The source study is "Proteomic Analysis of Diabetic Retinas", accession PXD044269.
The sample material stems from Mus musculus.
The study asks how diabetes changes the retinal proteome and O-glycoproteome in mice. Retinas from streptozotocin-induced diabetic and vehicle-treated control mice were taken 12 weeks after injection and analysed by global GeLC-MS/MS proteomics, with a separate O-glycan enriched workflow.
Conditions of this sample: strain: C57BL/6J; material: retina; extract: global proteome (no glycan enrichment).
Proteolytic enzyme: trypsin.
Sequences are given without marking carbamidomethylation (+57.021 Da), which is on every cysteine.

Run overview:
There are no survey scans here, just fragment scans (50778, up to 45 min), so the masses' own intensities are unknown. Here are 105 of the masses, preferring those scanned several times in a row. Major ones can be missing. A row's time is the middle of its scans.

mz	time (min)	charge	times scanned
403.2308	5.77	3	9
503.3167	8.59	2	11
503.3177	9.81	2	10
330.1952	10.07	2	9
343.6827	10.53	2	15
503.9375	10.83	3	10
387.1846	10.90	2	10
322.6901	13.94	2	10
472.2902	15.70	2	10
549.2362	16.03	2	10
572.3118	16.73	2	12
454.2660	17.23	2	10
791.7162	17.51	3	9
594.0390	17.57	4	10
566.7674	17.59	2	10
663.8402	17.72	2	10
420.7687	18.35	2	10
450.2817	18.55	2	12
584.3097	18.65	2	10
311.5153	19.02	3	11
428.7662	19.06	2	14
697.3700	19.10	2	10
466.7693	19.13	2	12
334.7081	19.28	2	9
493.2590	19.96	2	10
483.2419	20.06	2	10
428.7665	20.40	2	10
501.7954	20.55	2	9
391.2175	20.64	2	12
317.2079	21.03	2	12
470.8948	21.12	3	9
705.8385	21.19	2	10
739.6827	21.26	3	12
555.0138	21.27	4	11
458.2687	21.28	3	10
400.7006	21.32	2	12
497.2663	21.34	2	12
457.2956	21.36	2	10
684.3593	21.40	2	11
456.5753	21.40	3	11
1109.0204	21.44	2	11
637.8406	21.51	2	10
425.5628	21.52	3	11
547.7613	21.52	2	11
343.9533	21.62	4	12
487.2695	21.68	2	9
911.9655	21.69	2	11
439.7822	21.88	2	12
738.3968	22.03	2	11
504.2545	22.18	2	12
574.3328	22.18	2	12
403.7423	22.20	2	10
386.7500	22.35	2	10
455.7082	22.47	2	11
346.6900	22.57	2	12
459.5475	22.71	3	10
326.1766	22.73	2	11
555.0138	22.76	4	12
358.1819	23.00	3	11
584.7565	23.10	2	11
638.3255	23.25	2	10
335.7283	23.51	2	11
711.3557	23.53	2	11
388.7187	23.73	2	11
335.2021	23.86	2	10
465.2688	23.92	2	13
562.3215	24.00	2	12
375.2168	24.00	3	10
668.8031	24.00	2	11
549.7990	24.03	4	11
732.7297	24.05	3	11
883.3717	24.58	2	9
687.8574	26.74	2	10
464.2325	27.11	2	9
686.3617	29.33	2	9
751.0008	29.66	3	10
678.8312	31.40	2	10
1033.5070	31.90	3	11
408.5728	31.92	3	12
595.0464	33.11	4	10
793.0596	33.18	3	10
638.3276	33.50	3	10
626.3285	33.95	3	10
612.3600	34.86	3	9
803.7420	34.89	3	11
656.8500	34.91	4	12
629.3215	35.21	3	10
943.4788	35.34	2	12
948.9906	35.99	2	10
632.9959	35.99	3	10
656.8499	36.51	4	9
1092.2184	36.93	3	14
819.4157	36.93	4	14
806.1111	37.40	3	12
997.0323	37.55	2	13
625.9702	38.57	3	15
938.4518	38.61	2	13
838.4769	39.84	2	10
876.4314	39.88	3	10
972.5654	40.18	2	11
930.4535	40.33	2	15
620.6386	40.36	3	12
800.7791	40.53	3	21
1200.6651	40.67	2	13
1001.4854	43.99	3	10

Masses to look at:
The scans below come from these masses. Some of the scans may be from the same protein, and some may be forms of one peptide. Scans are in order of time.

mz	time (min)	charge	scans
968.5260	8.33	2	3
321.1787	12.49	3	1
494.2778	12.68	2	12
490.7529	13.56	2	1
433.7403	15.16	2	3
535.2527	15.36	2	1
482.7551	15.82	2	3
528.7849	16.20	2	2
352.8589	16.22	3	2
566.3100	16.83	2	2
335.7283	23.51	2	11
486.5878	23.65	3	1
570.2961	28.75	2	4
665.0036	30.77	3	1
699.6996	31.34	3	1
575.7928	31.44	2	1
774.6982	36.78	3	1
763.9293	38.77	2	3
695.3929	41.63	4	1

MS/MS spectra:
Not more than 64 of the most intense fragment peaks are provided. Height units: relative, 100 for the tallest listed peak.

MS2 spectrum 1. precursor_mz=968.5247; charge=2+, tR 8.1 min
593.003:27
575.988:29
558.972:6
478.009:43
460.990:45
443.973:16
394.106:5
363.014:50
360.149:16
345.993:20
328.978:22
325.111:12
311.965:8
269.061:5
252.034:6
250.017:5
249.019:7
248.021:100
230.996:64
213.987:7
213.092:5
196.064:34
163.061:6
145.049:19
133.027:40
Putative IDs: unknown

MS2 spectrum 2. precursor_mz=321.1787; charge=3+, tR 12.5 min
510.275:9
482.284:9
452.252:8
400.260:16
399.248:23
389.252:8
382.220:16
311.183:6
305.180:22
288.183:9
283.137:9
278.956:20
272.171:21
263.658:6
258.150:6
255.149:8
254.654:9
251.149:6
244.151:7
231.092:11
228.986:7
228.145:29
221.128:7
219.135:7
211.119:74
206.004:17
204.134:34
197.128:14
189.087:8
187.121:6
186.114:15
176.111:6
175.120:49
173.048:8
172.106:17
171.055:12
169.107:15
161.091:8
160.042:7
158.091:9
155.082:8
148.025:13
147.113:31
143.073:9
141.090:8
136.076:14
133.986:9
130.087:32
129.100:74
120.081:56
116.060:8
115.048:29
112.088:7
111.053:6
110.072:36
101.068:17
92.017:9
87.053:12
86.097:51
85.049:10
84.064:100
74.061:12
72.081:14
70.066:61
Putative IDs:
1. ARPGQFTGK (99%)
Source protein: Retinal guanylyl cyclase 1 (Gucy2e, P52785)
Peak annotations:
mz,ion
211.119,b2-NH3
70.066,imm P
120.081,imm F
204.134,y2
130.087,y1-NH3
147.113,y1
228.145,b2
305.180,y3
382.220,b4
74.061,y1^2
510.275,b5
482.284,a5
452.252,y4
112.088,imm R-NH3
311.183,RPG internal

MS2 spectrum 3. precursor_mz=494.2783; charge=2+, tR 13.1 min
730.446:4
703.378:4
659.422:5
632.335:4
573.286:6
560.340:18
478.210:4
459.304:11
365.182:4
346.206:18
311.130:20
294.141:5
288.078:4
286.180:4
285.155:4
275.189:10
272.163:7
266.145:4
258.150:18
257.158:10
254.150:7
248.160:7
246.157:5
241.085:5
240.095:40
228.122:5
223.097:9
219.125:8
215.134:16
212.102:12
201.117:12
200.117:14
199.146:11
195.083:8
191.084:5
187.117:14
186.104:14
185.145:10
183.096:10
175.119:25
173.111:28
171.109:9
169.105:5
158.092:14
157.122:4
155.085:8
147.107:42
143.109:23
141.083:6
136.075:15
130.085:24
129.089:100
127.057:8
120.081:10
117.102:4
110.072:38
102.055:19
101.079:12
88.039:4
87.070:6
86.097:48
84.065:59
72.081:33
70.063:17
Putative IDs:
1. EQAVTLAQK (15%)
2. LEELEAKR (10%)
Peak annotations, assuming the first:
mz,ion
86.097,imm L/I
240.095,b2-H2O
72.081,imm V
130.085,y1-NH3
311.130,b3-H2O
102.055,a1
346.206,y3
560.340,y5
258.150,y2-NH3
272.163,y5-NH3^2
241.085,b2-NH3
730.446,y7

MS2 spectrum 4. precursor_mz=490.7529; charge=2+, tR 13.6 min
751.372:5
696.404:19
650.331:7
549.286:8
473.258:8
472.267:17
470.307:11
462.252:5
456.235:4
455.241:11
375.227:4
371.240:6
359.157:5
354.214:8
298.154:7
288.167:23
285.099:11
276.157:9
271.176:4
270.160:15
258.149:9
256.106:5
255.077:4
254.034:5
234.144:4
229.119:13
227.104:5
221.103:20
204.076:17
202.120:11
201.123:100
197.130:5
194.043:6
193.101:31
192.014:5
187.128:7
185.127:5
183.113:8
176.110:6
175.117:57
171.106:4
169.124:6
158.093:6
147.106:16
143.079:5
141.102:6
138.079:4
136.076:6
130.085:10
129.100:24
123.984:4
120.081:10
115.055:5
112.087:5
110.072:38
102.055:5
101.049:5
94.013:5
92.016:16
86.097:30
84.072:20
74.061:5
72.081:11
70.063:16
Putative IDs:
1. HM[+15.9949]PEVPVR (95%)
Source protein: Retinal guanylyl cyclase 1 (Gucy2e, P52785) (or a close relative)
Peak annotations:
mz,ion
175.117,y1
110.072,imm H
221.103,b2-CH4SO
696.404,y6
70.063,imm P
470.307,y4
72.081,imm V
285.099,b2
354.214,y3-NH3
371.240,y3
158.093,y1-NH3
102.055,imm E
256.106,b4^2
112.087,imm R-NH3

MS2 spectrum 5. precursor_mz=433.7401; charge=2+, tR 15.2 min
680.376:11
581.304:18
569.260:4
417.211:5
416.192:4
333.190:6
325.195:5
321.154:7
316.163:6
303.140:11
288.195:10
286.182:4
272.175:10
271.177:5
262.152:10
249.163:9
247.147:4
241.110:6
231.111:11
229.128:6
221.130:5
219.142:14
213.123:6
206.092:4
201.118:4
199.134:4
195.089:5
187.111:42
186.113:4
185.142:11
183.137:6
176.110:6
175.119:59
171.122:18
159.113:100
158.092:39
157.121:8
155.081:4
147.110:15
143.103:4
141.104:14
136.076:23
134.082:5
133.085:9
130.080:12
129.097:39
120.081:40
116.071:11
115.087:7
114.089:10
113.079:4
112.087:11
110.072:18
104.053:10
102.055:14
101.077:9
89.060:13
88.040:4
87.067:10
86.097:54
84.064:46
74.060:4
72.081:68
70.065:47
Putative IDs:
1. SVVFTSAR (95%)
Source protein: Carbonic anhydrase 14 (Ca14, Q9WVT6)
Peak annotations:
mz,ion
159.113,a2
72.081,imm V
175.119,y1
187.111,b2
120.081,imm F
158.092,y1-NH3
581.304,y5
112.087,imm R-NH3
680.376,y6
229.128,y2-NH3
333.190,y3
316.163,y3-NH3
417.211,y4-NH3
286.182,b3
247.147,VF internal
74.060,imm T

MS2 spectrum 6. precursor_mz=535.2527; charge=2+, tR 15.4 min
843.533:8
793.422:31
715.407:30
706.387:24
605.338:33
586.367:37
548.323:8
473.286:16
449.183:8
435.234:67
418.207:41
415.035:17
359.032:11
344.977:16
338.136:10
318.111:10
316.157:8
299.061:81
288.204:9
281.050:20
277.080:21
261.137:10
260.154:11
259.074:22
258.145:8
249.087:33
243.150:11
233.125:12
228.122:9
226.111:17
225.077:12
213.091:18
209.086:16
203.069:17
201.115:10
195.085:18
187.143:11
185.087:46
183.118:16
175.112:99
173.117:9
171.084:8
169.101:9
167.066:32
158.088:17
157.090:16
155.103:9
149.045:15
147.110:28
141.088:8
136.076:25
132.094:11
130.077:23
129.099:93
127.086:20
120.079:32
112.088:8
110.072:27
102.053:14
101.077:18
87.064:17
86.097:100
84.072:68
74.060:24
Putative IDs:
1. M[+15.9949]ESTGLPYR (99%)
Source protein: Retinal guanylyl cyclase 1 (Gucy2e, P52785) (or a close relative)
Peak annotations:
mz,ion
86.097,imm L/I
435.234,y3
418.207,y3-NH3
249.087,a2
605.338,y5
793.422,y7
136.076,imm Y
74.060,imm T
706.387,y6
259.074,b2-H2O
112.088,imm R-NH3
548.323,y4

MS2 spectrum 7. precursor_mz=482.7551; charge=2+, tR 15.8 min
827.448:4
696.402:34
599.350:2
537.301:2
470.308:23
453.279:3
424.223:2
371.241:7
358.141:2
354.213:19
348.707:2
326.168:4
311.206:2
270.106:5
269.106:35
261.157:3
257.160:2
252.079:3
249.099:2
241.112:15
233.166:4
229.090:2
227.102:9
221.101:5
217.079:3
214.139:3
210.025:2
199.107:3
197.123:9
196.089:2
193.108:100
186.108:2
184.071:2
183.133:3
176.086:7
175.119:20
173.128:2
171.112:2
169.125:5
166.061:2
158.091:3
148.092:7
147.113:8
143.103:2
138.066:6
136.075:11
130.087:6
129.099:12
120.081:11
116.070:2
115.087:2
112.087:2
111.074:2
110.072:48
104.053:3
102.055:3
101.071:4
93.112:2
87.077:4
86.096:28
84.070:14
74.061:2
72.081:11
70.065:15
Compared with scan 4, the neutral mass is about 16.00 Da lighter. Shared peaks include scan 4's y1, y3, y4 and y6. Moved by the same mass: scan 4's b2 to 269.106.
Putative IDs:
1. HMPEVPVR (99%)
Source protein: Retinal guanylyl cyclase 1 (Gucy2e, P52785) (or a close relative)
Peak annotations:
mz,ion
110.072,imm H
269.106,b2
696.402,y6
470.308,y4
175.119,y1
354.213,y3-NH3
70.065,imm P
241.112,a2
72.081,imm V
227.102,PE internal
371.241,y3
827.448,y7
326.168,PEV internal
104.053,imm M
158.091,y1-NH3
199.107,PE-CO internal
453.279,y4-NH3
102.055,imm E
599.350,y5
111.074,imm H isotope
348.707,y6^2
112.087,imm R-NH3
358.141,MPE internal
257.160,y2-NH3

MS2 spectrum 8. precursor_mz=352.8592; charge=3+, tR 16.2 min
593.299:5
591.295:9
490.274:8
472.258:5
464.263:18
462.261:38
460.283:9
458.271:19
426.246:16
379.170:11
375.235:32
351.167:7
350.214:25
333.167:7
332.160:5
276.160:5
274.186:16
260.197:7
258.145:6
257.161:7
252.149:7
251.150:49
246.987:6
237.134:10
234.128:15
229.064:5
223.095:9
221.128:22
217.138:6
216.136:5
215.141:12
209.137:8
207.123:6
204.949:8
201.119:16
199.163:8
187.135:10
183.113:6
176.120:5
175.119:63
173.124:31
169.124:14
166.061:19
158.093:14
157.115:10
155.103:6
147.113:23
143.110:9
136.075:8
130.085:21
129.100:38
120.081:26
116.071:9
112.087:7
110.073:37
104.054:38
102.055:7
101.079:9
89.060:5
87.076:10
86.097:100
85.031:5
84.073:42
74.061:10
Putative IDs:
1. IHVNMSTVR (99%)
Source protein: Retinal guanylyl cyclase 1 (Gucy2e, P52785)
Peak annotations:
mz,ion
86.097,imm L/I
175.119,y1
251.150,b2
104.054,imm M
462.261,y4
110.073,imm H
375.235,y3
350.214,b3
464.263,b4
274.186,y2
158.093,y1-NH3
237.134,HV internal
74.061,imm T
209.137,HV-CO internal
257.161,y2-NH3
112.087,imm R-NH3
593.299,y5

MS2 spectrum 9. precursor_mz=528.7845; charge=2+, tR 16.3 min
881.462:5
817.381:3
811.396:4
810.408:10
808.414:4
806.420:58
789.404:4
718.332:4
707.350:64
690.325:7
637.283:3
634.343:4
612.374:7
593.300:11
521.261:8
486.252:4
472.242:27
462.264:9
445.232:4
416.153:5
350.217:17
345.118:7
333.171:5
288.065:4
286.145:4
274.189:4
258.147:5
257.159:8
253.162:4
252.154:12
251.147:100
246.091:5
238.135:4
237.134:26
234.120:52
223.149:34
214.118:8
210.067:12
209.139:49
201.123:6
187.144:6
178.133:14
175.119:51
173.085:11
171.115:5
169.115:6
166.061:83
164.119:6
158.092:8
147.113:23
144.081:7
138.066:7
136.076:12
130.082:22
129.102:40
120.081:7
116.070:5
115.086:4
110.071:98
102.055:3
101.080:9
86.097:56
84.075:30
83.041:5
Same neutral mass as scan 8, in a different charge state and at about the same time. Recurring here: that scan's b2, b3, y1, y2, y4 and y5.
Putative IDs:
1. IHVNMSTVR (99%)
Source protein: Retinal guanylyl cyclase 1 (Gucy2e, P52785)
Peak annotations:
mz,ion
251.147,b2
110.071,imm H
707.350,y6
806.420,y7
86.097,imm L/I
175.119,y1
209.139,HV-CO internal
472.242,y8^2
237.134,HV internal
350.217,b3
593.300,y5
462.264,y4
257.159,y2-NH3
158.092,y1-NH3
214.118,VN internal
690.325,y6-NH3
201.123,TV internal
246.091,NM internal
789.404,y7-NH3
445.232,y4-NH3
274.189,y2

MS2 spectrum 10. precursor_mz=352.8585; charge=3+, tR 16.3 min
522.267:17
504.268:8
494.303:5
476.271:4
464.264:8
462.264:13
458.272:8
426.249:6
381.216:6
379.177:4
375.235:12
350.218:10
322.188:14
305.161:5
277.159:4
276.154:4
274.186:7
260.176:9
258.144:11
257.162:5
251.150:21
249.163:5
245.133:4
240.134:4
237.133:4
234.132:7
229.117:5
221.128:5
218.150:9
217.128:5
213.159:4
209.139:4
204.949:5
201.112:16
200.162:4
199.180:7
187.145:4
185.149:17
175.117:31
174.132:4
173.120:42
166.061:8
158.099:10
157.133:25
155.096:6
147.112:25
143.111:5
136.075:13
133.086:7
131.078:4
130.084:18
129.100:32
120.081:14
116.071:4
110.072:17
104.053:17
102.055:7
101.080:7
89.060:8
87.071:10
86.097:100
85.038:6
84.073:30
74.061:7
Same neutral mass as scan 9, in a different charge state and at about the same time. Recurring here: that scan's b2, b3, y1, y2 and y4.
Putative IDs:
1. IHVNMSTVR (99%)
Source protein: Retinal guanylyl cyclase 1 (Gucy2e, P52785)
Peak annotations:
mz,ion
86.097,imm L/I
175.117,y1
251.150,b2
110.072,imm H
104.053,imm M
462.264,y4
375.235,y3
350.218,b3
464.264,b4
274.186,y2
74.061,imm T
257.162,y2-NH3

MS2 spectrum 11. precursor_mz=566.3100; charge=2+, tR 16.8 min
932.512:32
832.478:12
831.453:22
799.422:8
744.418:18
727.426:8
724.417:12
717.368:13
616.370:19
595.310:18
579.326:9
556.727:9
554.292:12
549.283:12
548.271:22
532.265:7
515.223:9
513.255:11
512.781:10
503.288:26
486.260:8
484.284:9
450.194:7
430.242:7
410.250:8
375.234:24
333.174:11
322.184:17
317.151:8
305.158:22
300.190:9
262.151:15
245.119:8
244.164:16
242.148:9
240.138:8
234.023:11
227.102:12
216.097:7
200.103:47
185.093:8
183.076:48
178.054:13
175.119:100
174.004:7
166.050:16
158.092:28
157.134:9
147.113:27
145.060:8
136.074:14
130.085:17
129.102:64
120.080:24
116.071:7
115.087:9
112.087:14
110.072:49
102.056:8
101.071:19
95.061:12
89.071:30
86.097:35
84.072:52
Putative IDs:
1. AGALAASSQLSR (90%)
Source protein: GATA zinc finger domain containing 2A (Gatad2a, A0A1I7Q4G8)
Peak annotations:
mz,ion
175.119,y1
200.103,b3
86.097,imm L/I
932.512,y9
158.092,y1-NH3
503.288,y4
375.234,y3
101.071,a2
262.151,y2
112.087,imm R-NH3
242.148,GAL internal

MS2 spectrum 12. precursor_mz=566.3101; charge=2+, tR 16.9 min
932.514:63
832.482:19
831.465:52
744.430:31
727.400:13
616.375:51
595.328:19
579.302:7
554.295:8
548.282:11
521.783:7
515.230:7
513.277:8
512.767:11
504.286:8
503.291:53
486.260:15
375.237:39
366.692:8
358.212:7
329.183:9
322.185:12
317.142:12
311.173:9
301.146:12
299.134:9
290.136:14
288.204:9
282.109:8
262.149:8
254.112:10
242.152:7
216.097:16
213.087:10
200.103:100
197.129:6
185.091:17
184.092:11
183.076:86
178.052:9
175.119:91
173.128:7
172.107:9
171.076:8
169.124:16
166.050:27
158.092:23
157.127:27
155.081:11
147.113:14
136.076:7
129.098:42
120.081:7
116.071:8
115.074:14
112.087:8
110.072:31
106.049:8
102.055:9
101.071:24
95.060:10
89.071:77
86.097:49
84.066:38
Same precursor as scan 11 and at about the same time. Recurring here: scan 11's b3, y1, y2, y3, y4 and y9.
Putative IDs:
1. AGALAASSQLSR (90%)
Source protein: GATA zinc finger domain containing 2A (Gatad2a, A0A1I7Q4G8)
Peak annotations:
mz,ion
200.103,b3
175.119,y1
932.514,y9
503.291,y4
86.097,imm L/I
375.237,y3
101.071,a2
158.092,y1-NH3
486.260,y4-NH3
311.173,SQL-H2O internal
329.183,SQL internal
172.107,a3
262.149,y2
112.087,imm R-NH3
358.212,y3-NH3
521.783,y11-H2O^2

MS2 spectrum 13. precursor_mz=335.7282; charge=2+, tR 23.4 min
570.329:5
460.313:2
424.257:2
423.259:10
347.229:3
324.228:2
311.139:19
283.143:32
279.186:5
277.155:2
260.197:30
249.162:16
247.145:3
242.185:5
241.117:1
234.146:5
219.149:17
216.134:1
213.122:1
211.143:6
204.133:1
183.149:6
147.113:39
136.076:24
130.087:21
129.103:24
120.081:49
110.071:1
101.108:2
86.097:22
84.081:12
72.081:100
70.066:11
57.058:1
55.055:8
Putative IDs: no peptide assigned

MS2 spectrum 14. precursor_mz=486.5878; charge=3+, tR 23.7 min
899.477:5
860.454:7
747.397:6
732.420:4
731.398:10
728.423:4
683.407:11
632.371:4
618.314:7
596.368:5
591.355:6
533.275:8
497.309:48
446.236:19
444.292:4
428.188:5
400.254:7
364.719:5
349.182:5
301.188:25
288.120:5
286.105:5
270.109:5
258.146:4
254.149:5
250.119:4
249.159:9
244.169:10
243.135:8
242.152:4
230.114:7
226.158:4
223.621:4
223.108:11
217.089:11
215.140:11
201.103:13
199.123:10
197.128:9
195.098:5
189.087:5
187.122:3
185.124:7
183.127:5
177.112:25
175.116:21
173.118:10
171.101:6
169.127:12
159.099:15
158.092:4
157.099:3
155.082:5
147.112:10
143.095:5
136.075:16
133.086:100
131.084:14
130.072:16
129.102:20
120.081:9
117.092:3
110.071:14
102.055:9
Putative IDs:
1. SAAESISESVPVGPK (99%)
Source protein: Ubiquitin carboxyl-terminal hydrolase 5 (Usp5, P56399)
Peak annotations:
mz,ion
497.309,y5
301.188,y3
129.102,y1-H2O
683.407,y7
244.169,y2
147.112,y1
249.159,y5^2
102.055,imm E
230.114,b3
400.254,y4
899.477,y9
288.120,AES internal
270.109,AES-H2O internal
254.149,PVG internal
596.368,y6

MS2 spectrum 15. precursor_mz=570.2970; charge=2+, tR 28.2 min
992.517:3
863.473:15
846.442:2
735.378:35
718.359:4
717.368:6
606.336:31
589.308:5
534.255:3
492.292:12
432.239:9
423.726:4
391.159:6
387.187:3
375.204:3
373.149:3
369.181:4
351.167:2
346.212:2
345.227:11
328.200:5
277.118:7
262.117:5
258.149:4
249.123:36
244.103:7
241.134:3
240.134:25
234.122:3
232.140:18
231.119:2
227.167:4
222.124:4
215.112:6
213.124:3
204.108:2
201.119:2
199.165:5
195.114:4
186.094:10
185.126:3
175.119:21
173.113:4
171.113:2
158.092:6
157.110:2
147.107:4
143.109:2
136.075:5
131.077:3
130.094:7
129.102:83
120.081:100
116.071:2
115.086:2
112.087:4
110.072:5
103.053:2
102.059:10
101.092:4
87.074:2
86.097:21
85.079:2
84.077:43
Putative IDs:
1. LSFGKMAETR (30%)
2. LSGFKMAETR (15%)
Source protein: Persephin (Pspn, O70300), if the peptide is right
Peak annotations, assuming the first:
mz,ion
120.081,imm F
735.378,b7
175.119,y1
86.097,imm L/I
158.092,y1-NH3
717.368,b7-H2O
718.359,b7-NH3
112.087,imm R-NH3
258.149,b5-H2O^2
201.119,b2
157.110,y1-H2O

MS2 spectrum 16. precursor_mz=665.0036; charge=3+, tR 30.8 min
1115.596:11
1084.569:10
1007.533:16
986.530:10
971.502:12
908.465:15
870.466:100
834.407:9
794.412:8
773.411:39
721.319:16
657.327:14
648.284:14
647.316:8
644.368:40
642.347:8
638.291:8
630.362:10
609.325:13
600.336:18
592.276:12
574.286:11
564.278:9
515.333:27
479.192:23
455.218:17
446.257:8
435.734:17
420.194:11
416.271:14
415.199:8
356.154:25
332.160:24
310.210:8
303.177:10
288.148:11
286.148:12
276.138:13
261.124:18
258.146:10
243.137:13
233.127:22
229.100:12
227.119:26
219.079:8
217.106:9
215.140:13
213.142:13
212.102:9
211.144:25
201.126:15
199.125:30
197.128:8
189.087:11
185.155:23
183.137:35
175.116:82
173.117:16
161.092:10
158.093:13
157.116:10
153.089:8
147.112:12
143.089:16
Putative IDs:
1. STPYAM[+15.9949]LELTPEEVIQR (99%)
Source protein: Retinal guanylyl cyclase 1 (Gucy2e, P52785)
Peak annotations:
mz,ion
870.466,y7
175.116,y1
644.368,y5
773.411,y6
515.333,y4
332.160,PYA internal
479.192,PYAM[+15.9949] internal
435.734,y7^2
721.319,PYAM[+15.9949]LE internal
158.093,y1-NH3
971.502,y8
286.148,y2-NH3
592.276,PYAM[+15.9949]L internal
189.087,b2
303.177,y2
258.146,a3
161.092,a2

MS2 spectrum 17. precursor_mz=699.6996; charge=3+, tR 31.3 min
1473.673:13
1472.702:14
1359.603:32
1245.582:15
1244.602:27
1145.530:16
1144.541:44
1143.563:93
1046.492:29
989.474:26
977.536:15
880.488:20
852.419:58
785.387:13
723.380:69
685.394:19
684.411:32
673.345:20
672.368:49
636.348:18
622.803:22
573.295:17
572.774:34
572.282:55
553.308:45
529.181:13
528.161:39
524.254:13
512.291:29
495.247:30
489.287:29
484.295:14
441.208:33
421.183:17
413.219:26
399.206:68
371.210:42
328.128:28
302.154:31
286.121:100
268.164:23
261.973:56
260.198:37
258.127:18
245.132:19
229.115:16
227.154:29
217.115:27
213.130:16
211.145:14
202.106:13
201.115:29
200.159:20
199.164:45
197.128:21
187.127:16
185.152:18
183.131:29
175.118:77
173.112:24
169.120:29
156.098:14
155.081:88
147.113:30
Putative IDs:
1. IPGMLIIDTPGHESFSNLR (99%)
Source protein: Eukaryotic translation initiation factor 5B (Eif5b, Q05D44)
Peak annotations:
mz,ion
286.121,PGM internal
1143.563,y10
175.118,y1
723.380,y6
399.206,b4
852.419,y7
572.282,y10^2
371.210,a4
1359.603,y12
302.154,GML internal
495.247,y8^2
489.287,y4
1046.492,y9
512.291,b5
1244.602,y11
989.474,y8
268.164,b3
622.803,y11^2
636.348,y5
421.183,PGHE internal
484.295,a5
1472.702,y13
211.145,b2

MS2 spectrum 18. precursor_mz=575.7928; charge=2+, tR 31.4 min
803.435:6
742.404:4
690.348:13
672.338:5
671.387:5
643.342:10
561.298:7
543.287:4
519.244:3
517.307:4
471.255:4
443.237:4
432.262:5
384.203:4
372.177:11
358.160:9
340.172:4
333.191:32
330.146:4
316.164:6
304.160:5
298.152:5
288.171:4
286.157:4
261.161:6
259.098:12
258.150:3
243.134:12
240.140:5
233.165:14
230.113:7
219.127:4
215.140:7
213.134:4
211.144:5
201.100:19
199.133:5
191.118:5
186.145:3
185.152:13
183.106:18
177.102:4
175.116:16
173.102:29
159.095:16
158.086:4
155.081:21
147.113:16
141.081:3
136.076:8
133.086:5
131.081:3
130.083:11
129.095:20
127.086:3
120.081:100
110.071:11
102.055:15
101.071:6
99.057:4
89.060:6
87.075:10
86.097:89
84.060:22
Putative IDs:
1. EAFLEEVWK (99%)
Source protein: Valine--tRNA ligase (Vars1, Q9Z1Q9)
Peak annotations:
mz,ion
120.081,imm F
86.097,imm L/I
333.191,y2
147.113,y1
102.055,a1
233.165,FL-CO internal
690.348,y5
243.134,LE internal
372.177,LEE internal
358.160,EEV internal
215.140,LE-CO internal
561.298,y4
803.435,y6
316.164,y2-NH3
261.161,FL internal
432.262,y3
672.338,y5-H2O
286.157,VW internal
330.146,b3-H2O
443.237,b4-H2O
543.287,y4-H2O
519.244,FLEE internal

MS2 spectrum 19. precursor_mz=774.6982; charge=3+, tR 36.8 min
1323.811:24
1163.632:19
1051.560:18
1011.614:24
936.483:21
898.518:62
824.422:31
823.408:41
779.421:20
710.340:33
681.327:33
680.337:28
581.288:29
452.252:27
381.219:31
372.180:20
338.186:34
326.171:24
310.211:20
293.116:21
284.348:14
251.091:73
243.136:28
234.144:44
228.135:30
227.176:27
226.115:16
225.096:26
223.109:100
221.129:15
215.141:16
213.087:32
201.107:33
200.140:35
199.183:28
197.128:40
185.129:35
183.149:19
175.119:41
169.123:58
Putative IDs:
1. SYYEANDSASAINIIEEAFSK (90%)
Source protein: General transcription factor IIIC, polypeptide 3 (Gtf3c3, Q3TMP1)
Peak annotations:
mz,ion
223.109,a2
234.144,y2
823.408,y7
710.340,y6
381.219,y3
581.288,y5
452.252,y4
372.180,IEE internal
1163.632,y10

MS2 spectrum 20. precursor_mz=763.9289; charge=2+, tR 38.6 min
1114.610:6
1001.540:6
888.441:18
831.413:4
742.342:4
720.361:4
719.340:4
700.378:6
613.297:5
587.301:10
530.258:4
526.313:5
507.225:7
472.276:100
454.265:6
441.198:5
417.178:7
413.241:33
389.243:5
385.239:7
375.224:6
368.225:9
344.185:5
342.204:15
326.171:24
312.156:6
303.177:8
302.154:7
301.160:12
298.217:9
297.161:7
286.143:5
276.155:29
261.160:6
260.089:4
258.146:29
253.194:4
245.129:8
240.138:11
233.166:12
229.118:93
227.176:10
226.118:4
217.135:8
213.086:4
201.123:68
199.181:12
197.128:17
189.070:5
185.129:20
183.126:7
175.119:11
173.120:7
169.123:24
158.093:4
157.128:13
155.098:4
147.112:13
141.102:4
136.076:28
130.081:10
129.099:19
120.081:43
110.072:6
Putative IDs:
1. DLAILLGMLDPVEK (98%)
Source protein: Peroxiredoxin-6 (Prdx6, O08709)
Peak annotations:
mz,ion
472.276,y4
229.118,b2
201.123,a2
413.241,b4
258.146,y2-H2O
276.155,y2
326.171,LDP internal
185.129,LA internal
888.441,y8
197.128,PV internal
147.112,y1
199.181,IL-CO internal
587.301,y5
227.176,IL internal
245.129,ML internal
217.135,ML-CO internal
417.178,GMLD internal
302.154,LGM internal
700.378,y6
1001.540,y9
312.156,DPV internal
1114.610,y10
375.224,y3
454.265,y4-H2O
526.313,b5
441.198,DPVE internal
189.070,GM internal
831.413,y7
213.086,DP internal

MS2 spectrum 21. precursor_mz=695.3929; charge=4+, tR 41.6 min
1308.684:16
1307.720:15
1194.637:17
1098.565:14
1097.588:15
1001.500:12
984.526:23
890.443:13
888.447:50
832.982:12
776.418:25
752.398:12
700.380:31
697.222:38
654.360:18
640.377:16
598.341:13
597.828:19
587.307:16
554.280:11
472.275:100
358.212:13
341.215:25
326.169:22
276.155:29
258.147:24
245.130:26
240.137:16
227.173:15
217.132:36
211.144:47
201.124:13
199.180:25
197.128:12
Compared with scan 20, this peptide measures about 1251.70 Da heavier. Shared peaks include that scan's y2, y4, y5, y6 and y8.
Putative IDs:
1. LPFPIIDDKGRDLAILLGMLDPVEK (90%)
Source protein: Peroxiredoxin-6 (Prdx6, O08709)
Peak annotations:
mz,ion
472.275,y4
888.447,y8
211.144,b2
217.132,PF-CO internal
700.380,y6
276.155,y2
245.130,PF internal
776.418,b14^2
199.180,II-CO internal
258.147,y2-H2O
326.169,LDP internal
587.307,y5
227.173,II internal
1307.720,b24-H2O^2
1097.588,y10-NH3
358.212,b3
832.982,b15^2
197.128,PV internal
554.280,PIIDD internal

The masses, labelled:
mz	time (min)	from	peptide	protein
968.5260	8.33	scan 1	unknown	-
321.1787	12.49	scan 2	ARPGQFTGK	Gucy2e
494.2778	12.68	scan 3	EQAVTLAQK (only a guess)	-
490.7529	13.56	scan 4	HM[+15.9949]PEVPVR	Gucy2e (or a close relative)
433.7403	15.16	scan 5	SVVFTSAR	Ca14
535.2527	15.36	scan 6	M[+15.9949]ESTGLPYR	Gucy2e (or a close relative)
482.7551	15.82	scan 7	HMPEVPVR	Gucy2e (or a close relative)
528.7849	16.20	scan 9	IHVNMSTVR	Gucy2e
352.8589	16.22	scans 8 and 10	IHVNMSTVR	Gucy2e
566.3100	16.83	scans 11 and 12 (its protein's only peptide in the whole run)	AGALAASSQLSR	Gatad2a (rests on one peptide)
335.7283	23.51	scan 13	unknown	-
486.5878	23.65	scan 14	SAAESISESVPVGPK	Usp5
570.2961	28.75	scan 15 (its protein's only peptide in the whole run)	LSFGKMAETR (only a guess)	Pspn, if the peptide is right (rests on one peptide)
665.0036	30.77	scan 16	STPYAM[+15.9949]LELTPEEVIQR	Gucy2e
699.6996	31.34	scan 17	IPGMLIIDTPGHESFSNLR	Eif5b
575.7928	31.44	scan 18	EAFLEEVWK	Vars1
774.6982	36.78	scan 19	SYYEANDSASAINIIEEAFSK	Gtf3c3
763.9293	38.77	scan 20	DLAILLGMLDPVEK	Prdx6
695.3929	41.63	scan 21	LPFPIIDDKGRDLAILLGMLDPVEK	Prdx6

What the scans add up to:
- Scans 2, 4, 6, 7, 8, 9, 10 and 16: 5 peptides of Retinal guanylyl cyclase 1 (Gucy2e, P52785). These scans cover residues 746-762, 970-977, 1012-1029 and 1100-1108 of its 1108 residues. 2 of the peptides could also come from a close relative.
- Scans 20 and 21: 2 peptides of Peroxiredoxin-6 (Prdx6, O08709). These scans cover residues 98-122 of its 224 residues.